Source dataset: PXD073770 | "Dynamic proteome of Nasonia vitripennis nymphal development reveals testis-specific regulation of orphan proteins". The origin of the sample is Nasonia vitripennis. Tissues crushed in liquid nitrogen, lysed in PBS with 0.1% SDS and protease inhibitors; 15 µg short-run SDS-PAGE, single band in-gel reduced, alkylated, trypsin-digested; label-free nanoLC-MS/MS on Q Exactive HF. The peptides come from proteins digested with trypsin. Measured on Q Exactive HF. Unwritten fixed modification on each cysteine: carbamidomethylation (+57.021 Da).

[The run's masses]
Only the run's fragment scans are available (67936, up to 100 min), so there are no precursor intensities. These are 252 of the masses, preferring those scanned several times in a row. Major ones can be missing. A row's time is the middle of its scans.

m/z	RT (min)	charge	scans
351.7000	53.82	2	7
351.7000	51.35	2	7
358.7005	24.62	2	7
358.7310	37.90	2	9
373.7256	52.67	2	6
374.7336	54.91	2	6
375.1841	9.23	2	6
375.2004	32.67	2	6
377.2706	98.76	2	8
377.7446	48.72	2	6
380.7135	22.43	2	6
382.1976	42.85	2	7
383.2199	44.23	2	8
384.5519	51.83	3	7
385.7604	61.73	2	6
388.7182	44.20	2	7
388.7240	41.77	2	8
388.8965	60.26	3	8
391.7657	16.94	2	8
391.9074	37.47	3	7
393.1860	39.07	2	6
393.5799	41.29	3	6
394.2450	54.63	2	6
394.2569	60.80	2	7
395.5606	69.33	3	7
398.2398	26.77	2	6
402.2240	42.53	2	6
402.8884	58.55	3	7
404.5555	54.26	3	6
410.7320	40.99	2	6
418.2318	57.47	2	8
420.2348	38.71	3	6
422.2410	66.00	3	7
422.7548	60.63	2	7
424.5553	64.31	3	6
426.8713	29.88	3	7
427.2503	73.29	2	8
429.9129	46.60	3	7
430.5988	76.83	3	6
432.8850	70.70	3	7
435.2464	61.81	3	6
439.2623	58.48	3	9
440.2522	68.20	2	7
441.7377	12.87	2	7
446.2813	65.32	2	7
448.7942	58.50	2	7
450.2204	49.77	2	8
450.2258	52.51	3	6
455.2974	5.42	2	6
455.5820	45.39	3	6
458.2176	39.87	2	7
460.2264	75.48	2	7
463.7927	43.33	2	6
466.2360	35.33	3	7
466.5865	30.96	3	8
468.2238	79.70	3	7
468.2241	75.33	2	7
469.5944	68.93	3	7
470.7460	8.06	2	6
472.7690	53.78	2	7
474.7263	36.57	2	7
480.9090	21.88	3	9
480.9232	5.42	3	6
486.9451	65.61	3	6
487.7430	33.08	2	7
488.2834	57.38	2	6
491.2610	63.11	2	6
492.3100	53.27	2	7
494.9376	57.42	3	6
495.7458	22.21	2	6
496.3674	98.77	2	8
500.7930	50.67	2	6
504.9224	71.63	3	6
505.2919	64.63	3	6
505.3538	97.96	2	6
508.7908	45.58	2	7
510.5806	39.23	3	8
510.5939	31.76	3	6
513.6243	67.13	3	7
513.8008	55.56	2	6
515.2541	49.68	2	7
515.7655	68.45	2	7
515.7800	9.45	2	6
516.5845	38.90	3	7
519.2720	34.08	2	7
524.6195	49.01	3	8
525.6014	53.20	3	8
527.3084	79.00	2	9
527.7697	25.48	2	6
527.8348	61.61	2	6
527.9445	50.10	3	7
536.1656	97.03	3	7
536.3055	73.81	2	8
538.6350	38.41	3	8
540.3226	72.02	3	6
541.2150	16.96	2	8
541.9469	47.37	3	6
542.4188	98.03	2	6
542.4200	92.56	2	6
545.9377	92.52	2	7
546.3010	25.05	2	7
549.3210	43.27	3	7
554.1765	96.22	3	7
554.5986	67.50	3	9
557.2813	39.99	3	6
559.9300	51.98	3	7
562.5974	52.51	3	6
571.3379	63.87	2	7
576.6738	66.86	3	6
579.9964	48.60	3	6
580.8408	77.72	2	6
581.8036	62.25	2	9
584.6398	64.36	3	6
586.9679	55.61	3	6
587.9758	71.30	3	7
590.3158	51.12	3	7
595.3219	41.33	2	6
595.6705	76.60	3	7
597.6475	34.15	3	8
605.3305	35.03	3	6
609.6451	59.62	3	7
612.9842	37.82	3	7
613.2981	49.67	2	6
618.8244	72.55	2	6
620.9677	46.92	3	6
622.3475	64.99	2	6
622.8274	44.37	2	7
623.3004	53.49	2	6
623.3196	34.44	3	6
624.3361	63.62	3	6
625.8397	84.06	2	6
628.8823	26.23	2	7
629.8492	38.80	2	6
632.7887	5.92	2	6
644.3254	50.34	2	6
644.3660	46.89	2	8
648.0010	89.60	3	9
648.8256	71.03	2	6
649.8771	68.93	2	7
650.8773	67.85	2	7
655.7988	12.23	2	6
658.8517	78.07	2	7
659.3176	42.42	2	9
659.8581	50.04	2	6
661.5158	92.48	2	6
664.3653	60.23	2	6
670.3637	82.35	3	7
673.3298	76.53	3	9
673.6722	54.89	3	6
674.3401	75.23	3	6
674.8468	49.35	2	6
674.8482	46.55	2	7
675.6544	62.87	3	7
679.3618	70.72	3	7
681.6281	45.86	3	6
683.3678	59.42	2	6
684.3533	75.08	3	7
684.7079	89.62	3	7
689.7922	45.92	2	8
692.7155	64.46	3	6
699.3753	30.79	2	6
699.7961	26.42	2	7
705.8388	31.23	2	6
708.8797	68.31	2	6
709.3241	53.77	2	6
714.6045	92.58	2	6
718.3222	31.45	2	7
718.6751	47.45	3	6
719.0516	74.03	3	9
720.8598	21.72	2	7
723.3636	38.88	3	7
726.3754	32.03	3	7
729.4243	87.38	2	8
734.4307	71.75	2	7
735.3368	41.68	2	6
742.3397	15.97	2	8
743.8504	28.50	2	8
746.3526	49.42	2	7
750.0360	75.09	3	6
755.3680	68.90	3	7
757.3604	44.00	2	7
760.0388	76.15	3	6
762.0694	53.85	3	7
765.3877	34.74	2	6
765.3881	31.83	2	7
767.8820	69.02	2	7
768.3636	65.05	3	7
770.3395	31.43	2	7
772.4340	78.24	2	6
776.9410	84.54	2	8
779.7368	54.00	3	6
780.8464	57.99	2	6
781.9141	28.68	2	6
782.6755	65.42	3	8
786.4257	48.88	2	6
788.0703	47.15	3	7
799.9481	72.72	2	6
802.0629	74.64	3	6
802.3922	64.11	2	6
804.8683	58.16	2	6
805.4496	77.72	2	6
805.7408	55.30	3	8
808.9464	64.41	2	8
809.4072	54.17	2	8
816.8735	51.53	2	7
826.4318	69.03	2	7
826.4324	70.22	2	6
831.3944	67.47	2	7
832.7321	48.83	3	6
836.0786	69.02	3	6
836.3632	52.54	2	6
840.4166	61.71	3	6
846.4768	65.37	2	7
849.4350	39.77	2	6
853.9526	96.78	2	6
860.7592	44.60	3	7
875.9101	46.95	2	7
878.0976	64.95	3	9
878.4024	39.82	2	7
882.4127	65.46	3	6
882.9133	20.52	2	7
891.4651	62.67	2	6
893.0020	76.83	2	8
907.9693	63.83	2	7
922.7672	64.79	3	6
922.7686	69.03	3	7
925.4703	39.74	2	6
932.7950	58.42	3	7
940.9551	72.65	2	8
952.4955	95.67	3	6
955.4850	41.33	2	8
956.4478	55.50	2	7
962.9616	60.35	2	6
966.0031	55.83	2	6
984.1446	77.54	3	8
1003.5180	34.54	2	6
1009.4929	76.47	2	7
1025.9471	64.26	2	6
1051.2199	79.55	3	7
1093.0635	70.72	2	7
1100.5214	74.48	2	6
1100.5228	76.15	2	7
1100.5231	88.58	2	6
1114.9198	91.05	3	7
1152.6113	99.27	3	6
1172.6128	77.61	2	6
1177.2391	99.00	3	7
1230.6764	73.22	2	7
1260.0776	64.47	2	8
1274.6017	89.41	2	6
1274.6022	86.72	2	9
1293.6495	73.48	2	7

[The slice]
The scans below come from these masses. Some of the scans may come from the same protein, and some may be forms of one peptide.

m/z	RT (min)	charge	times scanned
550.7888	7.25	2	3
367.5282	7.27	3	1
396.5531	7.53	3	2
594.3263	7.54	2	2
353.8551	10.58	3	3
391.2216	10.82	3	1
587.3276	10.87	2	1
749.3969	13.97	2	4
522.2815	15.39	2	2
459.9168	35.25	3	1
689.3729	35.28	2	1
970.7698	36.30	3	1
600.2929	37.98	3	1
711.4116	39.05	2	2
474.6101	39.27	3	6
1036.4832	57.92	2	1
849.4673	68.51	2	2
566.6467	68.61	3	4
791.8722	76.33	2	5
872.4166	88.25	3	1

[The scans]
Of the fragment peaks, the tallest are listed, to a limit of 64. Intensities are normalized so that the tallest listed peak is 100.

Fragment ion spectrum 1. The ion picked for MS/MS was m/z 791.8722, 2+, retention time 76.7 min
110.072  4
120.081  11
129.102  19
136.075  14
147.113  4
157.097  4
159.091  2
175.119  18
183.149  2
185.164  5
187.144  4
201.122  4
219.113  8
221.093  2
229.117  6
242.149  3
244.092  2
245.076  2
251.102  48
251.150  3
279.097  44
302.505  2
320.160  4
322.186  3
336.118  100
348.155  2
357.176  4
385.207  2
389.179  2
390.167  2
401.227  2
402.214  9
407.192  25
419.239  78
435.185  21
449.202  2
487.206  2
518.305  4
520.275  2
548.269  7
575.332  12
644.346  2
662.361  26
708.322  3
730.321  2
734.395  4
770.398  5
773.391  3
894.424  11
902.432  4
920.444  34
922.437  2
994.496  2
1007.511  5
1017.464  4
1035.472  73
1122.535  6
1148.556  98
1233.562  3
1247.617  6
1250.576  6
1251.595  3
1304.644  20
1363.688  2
Matched peaks:
175.119 y1
322.186 y2
419.239 y3
518.305 y4
575.332 y5
662.361 y6
920.444 y8
1035.472 y9
1148.556 y10
1247.617 y11
1304.644 y12
279.097 b2
336.118 b3
435.185 b4
548.269 b5
401.227 y3-H2O
402.214 y3-NH3
644.346 y6-H2O
773.391 y7-H2O
902.432 y8-H2O
1017.464 y9-H2O
251.102 a2
407.192 a4
520.275 a5
129.102 internal GV-CO
157.097 internal GV
201.122 internal LD-CO
221.093 internal YG
229.117 internal LD
245.076 internal DE
320.160 internal YGV
385.207 internal GVLD
120.081 F immonium
136.075 Y immonium
Peptide call: DYGVLDED(+14.02)SGVPFR - 0.80 / DYGVLDE(+14.02)DSGVPFR - 0.05
The site of the modification is ambiguous.
From: thioredoxin-dependent peroxiredoxin (100116729, A0A7M7LLE0)

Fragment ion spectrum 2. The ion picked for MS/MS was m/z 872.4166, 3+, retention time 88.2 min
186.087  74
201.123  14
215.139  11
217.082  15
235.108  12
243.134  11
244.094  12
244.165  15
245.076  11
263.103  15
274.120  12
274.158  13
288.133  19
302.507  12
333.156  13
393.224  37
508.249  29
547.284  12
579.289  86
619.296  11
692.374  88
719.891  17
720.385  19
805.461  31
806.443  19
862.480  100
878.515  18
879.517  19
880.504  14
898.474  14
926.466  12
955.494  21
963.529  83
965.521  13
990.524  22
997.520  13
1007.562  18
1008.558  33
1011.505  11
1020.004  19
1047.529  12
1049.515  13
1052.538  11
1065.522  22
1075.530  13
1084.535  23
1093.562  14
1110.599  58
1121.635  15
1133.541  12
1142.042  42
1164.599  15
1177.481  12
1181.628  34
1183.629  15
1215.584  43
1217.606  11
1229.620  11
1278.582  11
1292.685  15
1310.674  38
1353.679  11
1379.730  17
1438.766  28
Matched peaks:
393.224 y3
508.249 y4
579.289 y5
692.374 y6
805.461 y7
862.480 y8
963.529 y9
1110.599 y10
1181.628 y11
1310.674 y12
1438.766 y13
719.891 y13++
955.494 y17++
1020.004 y18++
1084.535 y19++
1142.042 y20++
1215.584 y21++
186.087 b2
333.156 b3
1177.481 b10
1093.562 y10-NH3
547.284 y10-NH3++
1164.599 y11-NH3
1292.685 y12-H2O
1011.505 y18-NH3++
1075.530 y19-H2O++
1133.541 y20-NH3++
217.082 internal DE-CO
235.108 internal FD-CO
245.076 internal DE
263.103 internal FD
Peptide call: ANFDEEDEQVKEAFTGLIADFAR - 0.99
From: Carboxylesterase type B domain-containing protein (100122116, A0A7M7G7P1)

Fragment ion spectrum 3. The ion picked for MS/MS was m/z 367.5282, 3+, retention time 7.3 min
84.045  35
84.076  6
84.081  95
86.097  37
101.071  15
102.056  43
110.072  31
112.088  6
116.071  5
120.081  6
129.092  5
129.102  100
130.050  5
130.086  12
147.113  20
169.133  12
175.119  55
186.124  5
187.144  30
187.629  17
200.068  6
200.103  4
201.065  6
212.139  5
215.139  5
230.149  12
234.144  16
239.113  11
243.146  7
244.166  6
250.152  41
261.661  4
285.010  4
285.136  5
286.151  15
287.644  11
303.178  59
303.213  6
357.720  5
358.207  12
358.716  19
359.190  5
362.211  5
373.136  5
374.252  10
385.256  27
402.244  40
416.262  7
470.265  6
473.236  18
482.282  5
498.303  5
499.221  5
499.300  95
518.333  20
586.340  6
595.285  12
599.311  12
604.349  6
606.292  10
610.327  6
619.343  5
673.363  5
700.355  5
Matched peaks:
175.119 y1
303.178 y2
402.244 y3
499.300 y4
250.152 y4++
230.149 b2
358.207 b3
473.236 b4
286.151 y2-NH3
610.327 y5-H2O
212.139 b2-H2O
373.136 internal QDE
84.045 E-H2O immonium
84.081 K-NH3 immonium
101.071 Q immonium
102.056 E immonium
112.088 R-NH3 immonium
Peptide call: TKQDEPVQR - 0.98
From: Cytochrome b5 heme-binding domain-containing protein (A0A7M7Q521)

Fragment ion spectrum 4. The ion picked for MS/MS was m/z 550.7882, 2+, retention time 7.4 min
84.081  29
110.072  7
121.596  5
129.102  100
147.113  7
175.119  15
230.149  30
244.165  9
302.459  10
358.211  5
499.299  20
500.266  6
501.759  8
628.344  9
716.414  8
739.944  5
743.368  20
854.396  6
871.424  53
The same neutral mass as scan 3, at another charge and at about the same time. Recurring here: that scan's b2, b3, y1 and y4.
Matched peaks:
175.119 y1
499.299 y4
628.344 y5
743.368 y6
871.424 y7
500.266 y8++
230.149 b2
358.211 b3
854.396 y7-NH3
84.081 K-NH3 immonium
Peptide call: TKQDEPVQR - 0.99
From: Cytochrome b5 heme-binding domain-containing protein (A0A7M7Q521)

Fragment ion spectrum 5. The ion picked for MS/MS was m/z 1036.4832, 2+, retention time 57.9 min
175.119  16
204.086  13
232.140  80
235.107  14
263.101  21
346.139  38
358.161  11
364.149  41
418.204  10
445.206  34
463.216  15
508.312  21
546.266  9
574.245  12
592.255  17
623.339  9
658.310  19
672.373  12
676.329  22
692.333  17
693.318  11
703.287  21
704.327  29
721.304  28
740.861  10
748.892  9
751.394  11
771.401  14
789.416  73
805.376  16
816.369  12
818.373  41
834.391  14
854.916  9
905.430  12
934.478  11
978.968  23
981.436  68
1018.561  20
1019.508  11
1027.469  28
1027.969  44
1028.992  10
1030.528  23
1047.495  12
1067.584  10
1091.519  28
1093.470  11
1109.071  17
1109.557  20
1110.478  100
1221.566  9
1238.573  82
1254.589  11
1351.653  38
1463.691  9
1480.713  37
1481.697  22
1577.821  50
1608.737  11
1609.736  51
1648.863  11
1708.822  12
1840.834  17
Matched peaks:
175.119 y1
232.140 y2
418.204 y4
546.266 y5
704.327 y7
818.373 y8
981.436 y9
1110.478 y10
1238.573 y11
1351.653 y12
676.329 y12++
1480.713 y13
740.861 y13++
1609.736 y14
805.376 y14++
1708.822 y15
854.916 y15++
905.430 y16++
978.968 y17++
263.101 b2
364.149 b3
463.216 b4
592.255 b5
721.304 b6
834.391 b7
1091.519 b9
1254.589 b10
1840.834 b16
1093.470 y10-NH3
1221.566 y11-NH3
1463.691 y13-NH3
346.139 b3-H2O
445.206 b4-H2O
574.245 b5-H2O
703.287 b6-H2O
816.369 b7-H2O
235.107 a2
1027.469 precursor-H2O++
1027.969 precursor-NH3++
358.161 internal VEE
Peptide call: DFTVEELKEYNGTQADGR - 0.99
From: Cytochrome b5 heme-binding domain-containing protein (A0A7M7Q521)

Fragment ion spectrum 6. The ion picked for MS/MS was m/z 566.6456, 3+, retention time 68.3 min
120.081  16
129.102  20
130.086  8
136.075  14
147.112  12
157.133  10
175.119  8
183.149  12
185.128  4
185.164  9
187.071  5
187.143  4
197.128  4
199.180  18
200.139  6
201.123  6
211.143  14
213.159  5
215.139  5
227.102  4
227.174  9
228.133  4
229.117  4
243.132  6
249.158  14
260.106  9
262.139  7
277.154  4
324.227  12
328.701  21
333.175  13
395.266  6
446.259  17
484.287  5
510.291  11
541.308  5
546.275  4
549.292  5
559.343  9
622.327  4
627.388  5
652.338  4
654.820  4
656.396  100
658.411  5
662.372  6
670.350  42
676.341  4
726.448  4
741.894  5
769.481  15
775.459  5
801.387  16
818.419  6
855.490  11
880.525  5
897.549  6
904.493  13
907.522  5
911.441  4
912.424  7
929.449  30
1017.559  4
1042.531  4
Matched peaks:
147.112 y1
262.139 y2
333.175 y3
446.259 y4
559.343 y5
656.396 y6
328.701 y6++
769.481 y7
484.287 b5
541.308 b6
670.350 b7
801.387 b8
929.449 b9
1042.531 b10
129.102 y1-H2O
130.086 y1-NH3
120.081 b2-H2O++
652.338 b7-H2O
911.441 b9-H2O
912.424 b9-NH3
157.133 internal LA-CO
183.149 internal IP-CO
185.128 internal LA
187.071 internal GE
199.180 internal LL-CO
211.143 internal IP
227.174 internal LL
228.133 internal GGL
260.106 internal MQ
324.227 internal IPL
395.266 internal PLLA
510.291 internal PLLAD
Peptide call: KQGGLGEMQIPLLADK - 0.99
From: thioredoxin-dependent peroxiredoxin (100116729, A0A7M7LLE0)

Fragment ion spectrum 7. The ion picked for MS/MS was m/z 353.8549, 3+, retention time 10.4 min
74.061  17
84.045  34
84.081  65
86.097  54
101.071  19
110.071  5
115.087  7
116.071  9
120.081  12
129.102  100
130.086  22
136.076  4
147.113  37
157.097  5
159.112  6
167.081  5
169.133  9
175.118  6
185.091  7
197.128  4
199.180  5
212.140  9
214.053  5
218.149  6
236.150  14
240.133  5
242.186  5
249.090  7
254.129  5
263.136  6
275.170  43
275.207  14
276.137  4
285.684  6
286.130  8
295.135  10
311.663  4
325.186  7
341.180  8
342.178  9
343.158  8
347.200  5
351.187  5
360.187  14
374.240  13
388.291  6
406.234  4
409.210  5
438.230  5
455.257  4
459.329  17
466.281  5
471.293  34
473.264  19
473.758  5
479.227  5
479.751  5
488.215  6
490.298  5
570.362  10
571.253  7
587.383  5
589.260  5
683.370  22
Matched peaks:
147.113 y1
74.061 y1++
218.149 y2
275.170 y3
374.240 y4
471.293 y5
236.150 y5++
683.370 y7
406.234 y8++
479.751 y9++
249.090 b2
589.260 b5
295.135 b5++
129.102 y1-H2O
130.086 y1-NH3
185.091 b2-CH4SO
571.253 b5-H2O
286.130 b5-H2O++
325.186 internal PVGA
341.180 internal KPD
409.210 internal PDPV
488.215 internal M(+15.99)KPD
84.081 K-NH3 immonium
Peptide call: TM(+15.99)KPDPVGAK - 0.99
From: thioredoxin-dependent peroxiredoxin (100116729, A0A7M7LLE0)
Looks chimeric with: KGSSLQAIKK, 3+, precursor 353.89. Ions: y2 275.207, b4 360.187, y3 388.291, y4 459.329, y5 587.383

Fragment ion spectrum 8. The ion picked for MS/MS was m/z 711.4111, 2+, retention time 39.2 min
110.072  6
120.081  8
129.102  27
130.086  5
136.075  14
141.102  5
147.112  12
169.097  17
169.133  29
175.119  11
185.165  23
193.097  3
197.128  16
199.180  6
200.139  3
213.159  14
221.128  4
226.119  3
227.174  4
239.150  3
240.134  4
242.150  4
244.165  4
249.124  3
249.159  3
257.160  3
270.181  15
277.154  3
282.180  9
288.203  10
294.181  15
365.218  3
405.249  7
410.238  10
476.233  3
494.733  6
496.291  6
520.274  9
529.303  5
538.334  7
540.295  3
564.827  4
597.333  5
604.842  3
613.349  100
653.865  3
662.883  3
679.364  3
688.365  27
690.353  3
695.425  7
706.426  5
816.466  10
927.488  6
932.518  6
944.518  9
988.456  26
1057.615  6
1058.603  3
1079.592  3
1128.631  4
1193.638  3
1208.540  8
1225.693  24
Matched peaks:
147.112 y1
520.274 y4
688.365 y6
816.466 y7
944.518 y8
529.303 y9++
1225.693 y11
613.349 y11++
662.883 y12++
197.128 b2
294.181 b3
365.218 b4
1128.631 b11
564.827 b11++
129.102 y1-H2O
130.086 y1-NH3
277.154 y2-NH3
927.488 y8-NH3
604.842 y11-NH3++
169.133 a2
141.102 internal PA-CO
169.097 internal PA
242.150 internal IQ
257.160 internal QK
282.180 internal PAI
410.238 internal PAIQ
538.334 internal PAIQK
120.081 F immonium
Peptide call: PVPAIQKPAPEFK - 0.99
From: thioredoxin-dependent peroxiredoxin (100116729, A0A7M7LLE0)

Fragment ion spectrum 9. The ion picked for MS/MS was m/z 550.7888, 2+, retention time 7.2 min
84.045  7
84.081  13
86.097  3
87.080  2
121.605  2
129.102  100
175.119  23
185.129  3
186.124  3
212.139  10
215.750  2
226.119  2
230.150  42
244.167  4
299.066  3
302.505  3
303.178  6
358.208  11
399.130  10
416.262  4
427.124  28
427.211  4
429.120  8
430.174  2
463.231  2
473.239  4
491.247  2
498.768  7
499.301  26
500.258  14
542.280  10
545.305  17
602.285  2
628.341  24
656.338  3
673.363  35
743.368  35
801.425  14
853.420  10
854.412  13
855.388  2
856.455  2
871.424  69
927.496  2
The same neutral mass as scan 3, at another charge and at about the same time. Recurring here: scan 3's b2, b3, b4, y1, y2 and y4.
Matched peaks:
175.119 y1
303.178 y2
499.301 y4
628.341 y5
743.368 y6
871.424 y7
500.258 y8++
230.150 b2
358.208 b3
473.239 b4
602.285 b5
853.420 y7-H2O
854.412 y7-NH3
427.211 y7-H2O++
212.139 b2-H2O
542.280 precursor-NH3++
84.045 E-H2O immonium
84.081 K-NH3 immonium
Peptide call: TKQDEPVQR - 0.99
From: Cytochrome b5 heme-binding domain-containing protein (A0A7M7Q521)

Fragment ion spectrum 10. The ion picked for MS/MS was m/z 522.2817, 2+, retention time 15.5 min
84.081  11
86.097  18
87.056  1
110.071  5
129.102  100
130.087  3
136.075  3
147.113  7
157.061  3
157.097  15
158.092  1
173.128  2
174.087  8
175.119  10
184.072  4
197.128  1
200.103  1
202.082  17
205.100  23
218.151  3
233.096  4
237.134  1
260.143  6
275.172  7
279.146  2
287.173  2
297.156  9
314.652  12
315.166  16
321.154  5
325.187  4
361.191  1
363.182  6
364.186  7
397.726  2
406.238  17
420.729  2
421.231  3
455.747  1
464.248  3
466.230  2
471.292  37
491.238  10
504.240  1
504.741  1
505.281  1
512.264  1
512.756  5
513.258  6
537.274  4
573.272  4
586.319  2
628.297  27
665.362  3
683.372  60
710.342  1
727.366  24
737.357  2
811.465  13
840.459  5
Compared with scan 7, the neutral mass is about 15.99 Da lighter. Recurring here: scan 7's y1, y2, y3, y5, y7 and y8++. Moved by the same mass: scan 7's b2 to 233.096, b5 to 573.272.
Matched peaks:
147.113 y1
218.151 y2
275.172 y3
471.292 y5
586.319 y6
683.372 y7
811.465 y8
406.238 y8++
233.096 b2
361.191 b3
573.272 b5
129.102 y1-H2O
130.087 y1-NH3
665.362 y7-H2O
397.726 y8-NH3++
205.100 a2
325.187 internal PVGA
466.230 internal PDPVG
84.081 K-NH3 immonium
Peptide call: TMKPDPVGAK - 0.99
From: thioredoxin-dependent peroxiredoxin (100116729, A0A7M7LLE0)
Looks chimeric with: NSIVHQGMR, 2+, precursor 521.27. Ions: y1 175.119, b2 202.082, b3 315.166, y3 363.182, y4 491.238, y5 628.297, y6 727.366

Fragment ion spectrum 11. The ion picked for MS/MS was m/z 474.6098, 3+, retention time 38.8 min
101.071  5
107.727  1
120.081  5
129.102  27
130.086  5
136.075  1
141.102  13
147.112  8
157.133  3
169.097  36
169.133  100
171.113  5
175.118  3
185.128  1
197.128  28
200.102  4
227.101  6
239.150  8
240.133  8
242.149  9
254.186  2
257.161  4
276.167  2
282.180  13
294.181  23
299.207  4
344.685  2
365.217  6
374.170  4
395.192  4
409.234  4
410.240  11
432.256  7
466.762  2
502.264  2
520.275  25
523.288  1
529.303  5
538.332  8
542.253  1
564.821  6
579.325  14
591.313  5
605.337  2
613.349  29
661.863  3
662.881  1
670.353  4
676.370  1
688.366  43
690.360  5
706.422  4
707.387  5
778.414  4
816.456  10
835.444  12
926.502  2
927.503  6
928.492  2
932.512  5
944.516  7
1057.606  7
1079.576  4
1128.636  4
Same neutral mass as scan 8, at another charge and at about the same time. Recurring here: that scan's y1, y4, y6, y7, y8, y9++, y11++ and y12++.
Matched peaks:
147.112 y1
520.275 y4
591.313 y5
688.366 y6
344.685 y6++
816.456 y7
944.516 y8
1057.606 y9
529.303 y9++
613.349 y11++
409.234 y11+++
662.881 y12++
197.128 b2
294.181 b3
365.217 b4
1128.636 b11
564.821 b11++
129.102 y1-H2O
130.086 y1-NH3
502.264 y4-H2O
670.353 y6-H2O
926.502 y8-H2O
276.167 b3-H2O
169.133 a2
141.102 internal PA-CO
157.133 internal AI-CO
169.097 internal PA
185.128 internal AI
227.101 internal PE
257.161 internal QK
282.180 internal PAI
374.170 internal PEF
395.192 internal PAPE
410.240 internal PAIQ
538.332 internal PAIQK
101.071 Q immonium
120.081 F immonium
Peptide call: PVPAIQKPAPEFK - 0.99
From: thioredoxin-dependent peroxiredoxin (100116729, A0A7M7LLE0)
Looks chimeric with: LGAQFGVTR, 2+, precursor 474.77. Ions: b2 171.113, y1 175.118, b3 242.149, y4 432.256, y5 579.325, y7 778.414, y8 835.444

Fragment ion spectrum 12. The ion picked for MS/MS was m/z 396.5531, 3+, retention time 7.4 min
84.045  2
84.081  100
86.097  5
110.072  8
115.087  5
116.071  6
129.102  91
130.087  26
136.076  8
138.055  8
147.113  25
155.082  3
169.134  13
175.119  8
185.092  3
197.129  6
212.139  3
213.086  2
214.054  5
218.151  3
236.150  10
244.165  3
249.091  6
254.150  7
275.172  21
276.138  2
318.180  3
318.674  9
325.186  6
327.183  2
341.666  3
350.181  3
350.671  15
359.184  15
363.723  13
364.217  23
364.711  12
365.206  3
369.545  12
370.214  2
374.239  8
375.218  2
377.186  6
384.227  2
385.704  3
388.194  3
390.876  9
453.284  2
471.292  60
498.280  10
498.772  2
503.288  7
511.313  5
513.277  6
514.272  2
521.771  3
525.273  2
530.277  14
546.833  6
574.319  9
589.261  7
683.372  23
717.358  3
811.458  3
Compared with scan 7, this peptide measures about 128.09 Da heavier. Recurring here: that scan's y1, y2, y3, y4, y5, y5++ and y7. Moved by the same mass, divided by the ion's charge: that scan's b2 to 377.186 (b3 here), b5 to 717.358 (b6 here), b5++ to 359.184 (b6++ here).
Matched peaks:
147.113 y1
218.151 y2
275.172 y3
374.239 y4
471.292 y5
236.150 y5++
683.372 y7
811.458 y8
530.277 y10++
377.186 b3
717.358 b6
359.184 b6++
129.102 y1-H2O
130.087 y1-NH3
498.280 y10-CH4SO++
521.771 y10-NH3++
212.139 b2-H2O
350.181 b6-H2O++
350.671 b6-NH3++
375.218 precursor-CH4SO+++
390.876 precursor-NH3+++
254.150 internal PVG
325.186 internal PVGA
84.081 K-NH3 immonium
Peptide call: KTM(+15.99)KPDPVGAK - 0.99
From: thioredoxin-dependent peroxiredoxin (100116729, A0A7M7LLE0)

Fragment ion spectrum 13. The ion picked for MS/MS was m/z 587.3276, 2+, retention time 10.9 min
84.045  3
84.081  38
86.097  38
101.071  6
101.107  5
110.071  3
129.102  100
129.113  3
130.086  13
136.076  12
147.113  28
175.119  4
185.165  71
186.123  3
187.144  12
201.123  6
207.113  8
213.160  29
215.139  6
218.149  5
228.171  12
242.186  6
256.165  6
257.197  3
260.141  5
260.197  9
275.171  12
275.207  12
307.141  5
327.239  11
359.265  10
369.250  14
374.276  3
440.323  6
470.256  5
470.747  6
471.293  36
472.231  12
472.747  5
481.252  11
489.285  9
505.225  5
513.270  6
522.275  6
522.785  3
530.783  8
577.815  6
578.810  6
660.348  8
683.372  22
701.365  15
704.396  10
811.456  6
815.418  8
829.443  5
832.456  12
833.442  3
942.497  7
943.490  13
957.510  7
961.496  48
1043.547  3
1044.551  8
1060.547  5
Matched peaks:
147.113 y1
218.149 y2
275.171 y3
471.293 y5
683.372 y7
811.456 y8
942.497 y9
1043.547 y10
522.275 y10++
489.285 b4
701.365 b6
513.270 b10++
129.102 y1-H2O
130.086 y1-NH3
201.123 y2-NH3
101.107 a1
577.815 precursor-NH3++
84.081 K-NH3 immonium
1044.551 y10 isotope
Peptide call: KTMKPDPVGAK with an M+2 precursor - 0.99
From: thioredoxin-dependent peroxiredoxin (100116729, A0A7M7LLE0)

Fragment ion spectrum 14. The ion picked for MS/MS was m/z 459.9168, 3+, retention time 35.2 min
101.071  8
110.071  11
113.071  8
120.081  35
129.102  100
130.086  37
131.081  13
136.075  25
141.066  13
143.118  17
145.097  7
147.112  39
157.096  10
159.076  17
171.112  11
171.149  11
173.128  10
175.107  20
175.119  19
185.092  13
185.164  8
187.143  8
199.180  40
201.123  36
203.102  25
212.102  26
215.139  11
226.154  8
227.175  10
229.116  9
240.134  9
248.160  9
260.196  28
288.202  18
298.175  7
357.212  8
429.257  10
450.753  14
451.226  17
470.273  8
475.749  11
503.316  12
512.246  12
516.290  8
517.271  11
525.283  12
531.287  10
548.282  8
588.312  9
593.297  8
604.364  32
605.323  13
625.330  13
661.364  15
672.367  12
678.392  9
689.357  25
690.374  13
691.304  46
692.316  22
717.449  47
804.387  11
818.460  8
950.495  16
Matched peaks:
147.112 y1
260.196 y2
503.316 y4
950.495 y8
475.749 y8++
525.283 y9++
159.076 b2
129.102 y1-H2O
130.086 y1-NH3
357.212 y3-H2O
141.066 b2-H2O
212.102 b3-H2O
131.081 a2
101.071 Q immonium
120.081 F immonium
Peptide call: GTAVVN(+0.98)GQFKDIK - 0.95
From: thioredoxin-dependent peroxiredoxin (100116729, A0A7M7LLE0)

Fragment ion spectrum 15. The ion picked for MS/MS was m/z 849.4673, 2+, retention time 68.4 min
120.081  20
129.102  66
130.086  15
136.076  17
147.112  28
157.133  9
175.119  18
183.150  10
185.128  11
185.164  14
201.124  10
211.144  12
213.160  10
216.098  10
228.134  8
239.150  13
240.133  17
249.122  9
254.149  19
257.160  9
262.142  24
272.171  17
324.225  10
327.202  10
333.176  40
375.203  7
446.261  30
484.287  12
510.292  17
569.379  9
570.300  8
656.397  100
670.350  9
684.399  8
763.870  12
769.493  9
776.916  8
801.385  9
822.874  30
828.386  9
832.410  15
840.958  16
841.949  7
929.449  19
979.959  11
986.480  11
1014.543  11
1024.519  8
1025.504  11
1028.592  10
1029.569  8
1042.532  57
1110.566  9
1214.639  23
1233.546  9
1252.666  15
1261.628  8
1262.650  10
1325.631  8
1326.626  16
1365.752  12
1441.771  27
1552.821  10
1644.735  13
The same neutral mass as scan 6, at another charge and at about the same time. The peaks in common include scan 6's b8, b9, b10, y1, y2, y3, y4 and y6.
Matched peaks:
147.112 y1
262.142 y2
333.176 y3
446.261 y4
656.397 y6
1214.639 y11
1441.771 y14
257.160 b2
484.287 b5
670.350 b7
801.385 b8
929.449 b9
1042.532 b10
570.300 b11++
1252.666 b12
1365.752 b13
129.102 y1-H2O
130.086 y1-NH3
239.150 b2-H2O
240.133 b2-NH3
1024.519 b10-H2O
1025.504 b10-NH3
1014.543 a10
840.958 precursor-NH3++
157.133 internal LA-CO
183.150 internal IP-CO
185.128 internal LA
211.144 internal IP
228.134 internal GGL
324.225 internal IPL
510.292 internal PLLAD
Peptide call: KQGGLGEMQIPLLADK - 0.99
From: thioredoxin-dependent peroxiredoxin (100116729, A0A7M7LLE0)

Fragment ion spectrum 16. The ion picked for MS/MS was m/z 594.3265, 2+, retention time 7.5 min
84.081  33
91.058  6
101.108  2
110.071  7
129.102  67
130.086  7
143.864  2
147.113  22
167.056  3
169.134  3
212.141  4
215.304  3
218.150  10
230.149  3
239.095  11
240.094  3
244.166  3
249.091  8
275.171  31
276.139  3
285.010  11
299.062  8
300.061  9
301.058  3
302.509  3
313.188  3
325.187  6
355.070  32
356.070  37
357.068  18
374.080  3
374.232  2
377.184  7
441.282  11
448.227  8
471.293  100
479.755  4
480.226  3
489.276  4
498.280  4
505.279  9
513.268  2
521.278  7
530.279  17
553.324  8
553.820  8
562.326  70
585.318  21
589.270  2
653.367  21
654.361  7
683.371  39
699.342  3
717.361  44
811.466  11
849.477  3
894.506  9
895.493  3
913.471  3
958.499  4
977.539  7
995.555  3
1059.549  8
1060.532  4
The same neutral mass as scan 12, at another charge and at about the same time. The peaks in common include that scan's b6, y1, y2, y3, y5, y7, y8 and y10++.
Matched peaks:
147.113 y1
218.150 y2
275.171 y3
471.293 y5
683.371 y7
811.466 y8
958.499 y9
479.755 y9++
1059.549 y10
530.279 y10++
230.149 b2
377.184 b3
505.279 b4
717.361 b6
913.471 b8
521.278 b10++
129.102 y1-H2O
130.086 y1-NH3
894.506 y9-CH4SO
995.555 y10-CH4SO
498.280 y10-CH4SO++
212.141 b2-H2O
313.188 b3-CH4SO
441.282 b4-CH4SO
699.342 b6-H2O
849.477 b8-CH4SO
977.539 b10-CH4SO
101.108 a1
562.326 precursor-CH4SO++
585.318 precursor-H2O++
249.091 internal TM(+15.99)
276.139 internal M(+15.99)K
325.187 internal PVGA
84.081 K-NH3 immonium
Peptide call: KTM(+15.99)KPDPVGAK - 0.99
From: thioredoxin-dependent peroxiredoxin (100116729, A0A7M7LLE0)

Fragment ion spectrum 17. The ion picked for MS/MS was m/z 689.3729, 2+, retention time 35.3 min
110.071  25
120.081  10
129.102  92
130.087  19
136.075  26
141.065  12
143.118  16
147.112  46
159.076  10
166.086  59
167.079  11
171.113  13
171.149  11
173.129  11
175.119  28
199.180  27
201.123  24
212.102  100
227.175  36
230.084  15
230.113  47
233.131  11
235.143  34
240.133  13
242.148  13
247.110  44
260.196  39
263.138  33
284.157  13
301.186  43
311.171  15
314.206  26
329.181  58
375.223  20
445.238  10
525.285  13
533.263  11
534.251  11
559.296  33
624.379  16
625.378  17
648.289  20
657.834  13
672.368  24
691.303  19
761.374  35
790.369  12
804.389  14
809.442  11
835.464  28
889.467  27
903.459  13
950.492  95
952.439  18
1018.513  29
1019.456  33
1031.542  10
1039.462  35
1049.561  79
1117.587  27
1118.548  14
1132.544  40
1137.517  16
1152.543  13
Same neutral mass as scan 14, in a different charge state and at about the same time. Recurring here: that scan's b2, y1, y2, y8 and y9++.
Matched peaks:
147.112 y1
260.196 y2
375.223 y3
835.464 y7
950.492 y8
1049.561 y9
525.285 y9++
159.076 b2
230.113 b3
329.181 b4
1118.548 b11
129.102 y1-H2O
130.087 y1-NH3
1031.542 y9-H2O
141.065 b2-H2O
212.102 b3-H2O
311.171 b4-H2O
301.186 a4
120.081 F immonium
Peptide call: GTAVVN(+0.98)GQFKDIK - 0.99
From: thioredoxin-dependent peroxiredoxin (100116729, A0A7M7LLE0)

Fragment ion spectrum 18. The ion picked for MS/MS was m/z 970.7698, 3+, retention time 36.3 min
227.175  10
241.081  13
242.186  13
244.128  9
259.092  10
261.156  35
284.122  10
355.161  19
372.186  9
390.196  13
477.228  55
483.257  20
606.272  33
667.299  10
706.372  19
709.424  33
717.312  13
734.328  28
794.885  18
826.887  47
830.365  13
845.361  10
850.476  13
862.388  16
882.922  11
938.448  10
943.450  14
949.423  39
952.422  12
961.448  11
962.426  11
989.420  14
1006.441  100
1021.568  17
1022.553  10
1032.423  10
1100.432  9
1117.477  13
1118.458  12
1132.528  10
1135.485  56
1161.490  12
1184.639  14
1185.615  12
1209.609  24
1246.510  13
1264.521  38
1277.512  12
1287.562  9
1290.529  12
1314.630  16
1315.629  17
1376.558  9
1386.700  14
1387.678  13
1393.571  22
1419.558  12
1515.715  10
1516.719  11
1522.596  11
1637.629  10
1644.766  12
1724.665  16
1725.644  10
Matched peaks:
261.156 y2
390.196 y3
477.228 y4
606.272 y5
734.328 y6
862.388 y7
949.423 y8
1006.441 y9
1135.485 y10
1264.521 y11
1393.571 y12
1522.596 y13
1637.629 y14
1724.665 y15
1100.432 y19++
1277.512 y23++
227.175 b2
709.424 b7
1021.568 b10
1184.639 b11
1386.700 b13
1515.715 b14
1644.766 b15
244.128 y2-NH3
372.186 y3-H2O
717.312 y6-NH3
845.361 y7-NH3
989.420 y9-NH3
1117.477 y10-H2O
1118.458 y10-NH3
1246.510 y11-H2O
1376.558 y12-NH3
241.081 internal EE-H2O
242.186 internal LK
259.092 internal EE
284.122 internal PGE
355.161 internal PGEA
1516.719 b14 isotope
Peptide call: LLKPGEAPTNYSDEEEEGSQQESENK with an M+2 precursor - 0.90 / LLKPGEAPTN(+0.98)YSDEEEEGSQQESENK with an M+1 precursor - 0.10
Either deamidation, or the instrument picked a heavier isotope.
From: Cytochrome b5 heme-binding domain-containing protein (A0A7M7Q521)

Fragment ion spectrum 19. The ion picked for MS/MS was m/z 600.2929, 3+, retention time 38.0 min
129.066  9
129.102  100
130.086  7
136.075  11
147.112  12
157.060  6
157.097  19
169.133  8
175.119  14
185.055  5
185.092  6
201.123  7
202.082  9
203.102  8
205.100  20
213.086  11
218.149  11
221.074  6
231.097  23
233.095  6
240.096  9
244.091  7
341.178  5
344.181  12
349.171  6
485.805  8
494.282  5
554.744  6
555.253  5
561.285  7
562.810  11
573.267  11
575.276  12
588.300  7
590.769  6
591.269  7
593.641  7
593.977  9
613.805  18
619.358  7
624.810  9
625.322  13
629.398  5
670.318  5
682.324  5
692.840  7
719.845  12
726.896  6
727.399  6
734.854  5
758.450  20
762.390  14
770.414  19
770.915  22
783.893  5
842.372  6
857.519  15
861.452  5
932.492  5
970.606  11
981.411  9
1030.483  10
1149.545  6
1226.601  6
Compared with scan 10, this peptide measures about 755.31 Da heavier. The peaks in common include scan 10's b2 and b5. Moved by the same mass, divided by the ion's charge: that scan's y3 to 1030.483 (y9 here), y5 to 1226.601 (y11 here), y8++ to 783.893 (y14++ here).
Matched peaks:
221.074 y2
349.171 y3
1030.483 y9
1226.601 y11
613.805 y11++
719.845 y13++
783.893 y14++
233.095 b2
573.267 b5
670.318 b6
555.253 b5-H2O
205.100 a2
136.075 Y immonium
Peptide call: TMKPDPVGAKDYFKDS - 0.90
From: thioredoxin-dependent peroxiredoxin (100116729, A0A7M7LLE0)
Looks chimeric with: SNEGYVGCAVHSTVYR, 3+, precursor 600.27. Ions: y1 175.119, b2 202.082, y6 762.390, y7 861.452, y8 932.492, y10 1149.545

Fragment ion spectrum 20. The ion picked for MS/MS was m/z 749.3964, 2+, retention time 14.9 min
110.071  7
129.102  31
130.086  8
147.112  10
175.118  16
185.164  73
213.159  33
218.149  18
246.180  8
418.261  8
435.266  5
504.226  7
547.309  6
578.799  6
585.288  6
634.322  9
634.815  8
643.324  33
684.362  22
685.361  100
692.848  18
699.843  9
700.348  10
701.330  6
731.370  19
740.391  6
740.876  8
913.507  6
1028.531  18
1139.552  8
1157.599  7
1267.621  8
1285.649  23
Matched peaks:
147.112 y1
218.149 y2
418.261 y4
547.309 y5
684.362 y6
913.507 y8
1028.531 y9
578.799 y10++
1285.649 y11
643.324 y11++
692.848 y12++
213.159 b2
585.288 b5
129.102 y1-H2O
130.086 y1-NH3
1139.552 y10-NH3
1267.621 y11-H2O
634.322 y11-H2O++
634.815 y11-NH3++
185.164 a2
740.391 precursor-H2O++
740.876 precursor-NH3++
110.071 H immonium
Peptide call: LVEQDTKHESLAK - 0.99
From: Carboxylesterase type B domain-containing protein (100122116, A0A7M7G7P1)

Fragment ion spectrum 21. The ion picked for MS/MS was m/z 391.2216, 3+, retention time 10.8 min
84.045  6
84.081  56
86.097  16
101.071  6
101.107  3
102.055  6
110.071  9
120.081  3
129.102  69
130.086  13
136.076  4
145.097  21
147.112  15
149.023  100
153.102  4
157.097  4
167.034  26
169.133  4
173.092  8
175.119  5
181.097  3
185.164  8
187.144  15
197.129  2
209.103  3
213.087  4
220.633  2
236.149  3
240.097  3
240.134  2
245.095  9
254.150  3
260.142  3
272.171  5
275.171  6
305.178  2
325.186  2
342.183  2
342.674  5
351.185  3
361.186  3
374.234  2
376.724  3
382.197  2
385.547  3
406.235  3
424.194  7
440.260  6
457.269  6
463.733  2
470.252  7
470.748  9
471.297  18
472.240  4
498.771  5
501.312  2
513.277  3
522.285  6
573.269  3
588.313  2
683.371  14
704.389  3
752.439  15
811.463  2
Against scan 12, this peptide measures about 15.99 Da lighter. Recurring here: scan 12's y1, y3, y4, y5, y5++, y7 and y8. Shifted by that mass, divided by the ion's charge: that scan's b3 to 361.186, b6++ to 351.185, y10++ to 522.285.
Matched peaks:
147.112 y1
275.171 y3
374.234 y4
471.297 y5
236.149 y5++
683.371 y7
342.183 y7++
811.463 y8
406.235 y8++
522.285 y10++
361.186 b3
181.097 b3++
351.185 b6++
513.277 b10++
129.102 y1-H2O
130.086 y1-NH3
342.674 b6-NH3++
101.107 a1
385.547 precursor-NH3+++
84.081 K-NH3 immonium
Peptide call: KTMKPDPVGAK - 0.99
From: thioredoxin-dependent peroxiredoxin (100116729, A0A7M7LLE0)

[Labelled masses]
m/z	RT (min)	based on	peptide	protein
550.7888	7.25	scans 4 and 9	TKQDEPVQR	Cytochrome b5 heme-binding domain-containing protein (A0A7M7Q521)
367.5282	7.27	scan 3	TKQDEPVQR	Cytochrome b5 heme-binding domain-containing protein (A0A7M7Q521)
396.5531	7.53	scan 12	KTM(+15.99)KPDPVGAK	thioredoxin-dependent peroxiredoxin (A0A7M7LLE0)
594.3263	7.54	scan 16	KTM(+15.99)KPDPVGAK	thioredoxin-dependent peroxiredoxin (A0A7M7LLE0)
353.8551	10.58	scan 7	TM(+15.99)KPDPVGAK	thioredoxin-dependent peroxiredoxin (A0A7M7LLE0)
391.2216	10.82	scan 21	KTMKPDPVGAK	thioredoxin-dependent peroxiredoxin (A0A7M7LLE0)
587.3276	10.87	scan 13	KTMKPDPVGAK with an M+2 precursor	thioredoxin-dependent peroxiredoxin (A0A7M7LLE0)
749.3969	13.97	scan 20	LVEQDTKHESLAK	Carboxylesterase type B domain-containing protein (A0A7M7G7P1)
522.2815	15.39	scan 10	TMKPDPVGAK	thioredoxin-dependent peroxiredoxin (A0A7M7LLE0)
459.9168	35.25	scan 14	GTAVVN(+0.98)GQFKDIK	thioredoxin-dependent peroxiredoxin (A0A7M7LLE0)
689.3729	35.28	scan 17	GTAVVN(+0.98)GQFKDIK	thioredoxin-dependent peroxiredoxin (A0A7M7LLE0)
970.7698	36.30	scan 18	LLKPGEAPTNYSDEEEEGSQQESENK with an M+2 precursor	Cytochrome b5 heme-binding domain-containing protein (A0A7M7Q521)
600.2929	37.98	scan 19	TMKPDPVGAKDYFKDS	thioredoxin-dependent peroxiredoxin (A0A7M7LLE0)
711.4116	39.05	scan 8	PVPAIQKPAPEFK	thioredoxin-dependent peroxiredoxin (A0A7M7LLE0)
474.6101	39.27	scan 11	PVPAIQKPAPEFK	thioredoxin-dependent peroxiredoxin (A0A7M7LLE0)
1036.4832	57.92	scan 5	DFTVEELKEYNGTQADGR	Cytochrome b5 heme-binding domain-containing protein (A0A7M7Q521)
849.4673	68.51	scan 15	KQGGLGEMQIPLLADK	thioredoxin-dependent peroxiredoxin (A0A7M7LLE0)
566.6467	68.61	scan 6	KQGGLGEMQIPLLADK	thioredoxin-dependent peroxiredoxin (A0A7M7LLE0)
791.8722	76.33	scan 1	DYGVLDED(+14.02)SGVPFR (site uncertain)	thioredoxin-dependent peroxiredoxin (A0A7M7LLE0)
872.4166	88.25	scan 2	ANFDEEDEQVKEAFTGLIADFAR	Carboxylesterase type B domain-containing protein (A0A7M7G7P1)

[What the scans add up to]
- Scans 1, 6, 7, 8, 10, 11, 12, 13, 14, 15, 16, 17, 19 and 21: 7 peptides of thioredoxin-dependent peroxiredoxin (100116729, A0A7M7LLE0). These scans cover residues 2-27, 90-105, 112-125 and 179-195 of its 195 residues.
- Scans 2 and 20: 2 peptides of Carboxylesterase type B domain-containing protein (100122116, A0A7M7G7P1). These scans cover residues 296-308 and 525-547 of its 742 residues.
- Scans 3, 4, 5, 9 and 18: 3 peptides of Cytochrome b5 heme-binding domain-containing protein (A0A7M7Q521). These scans cover residues 51-59, 69-86 and 166-191 of its 195 residues.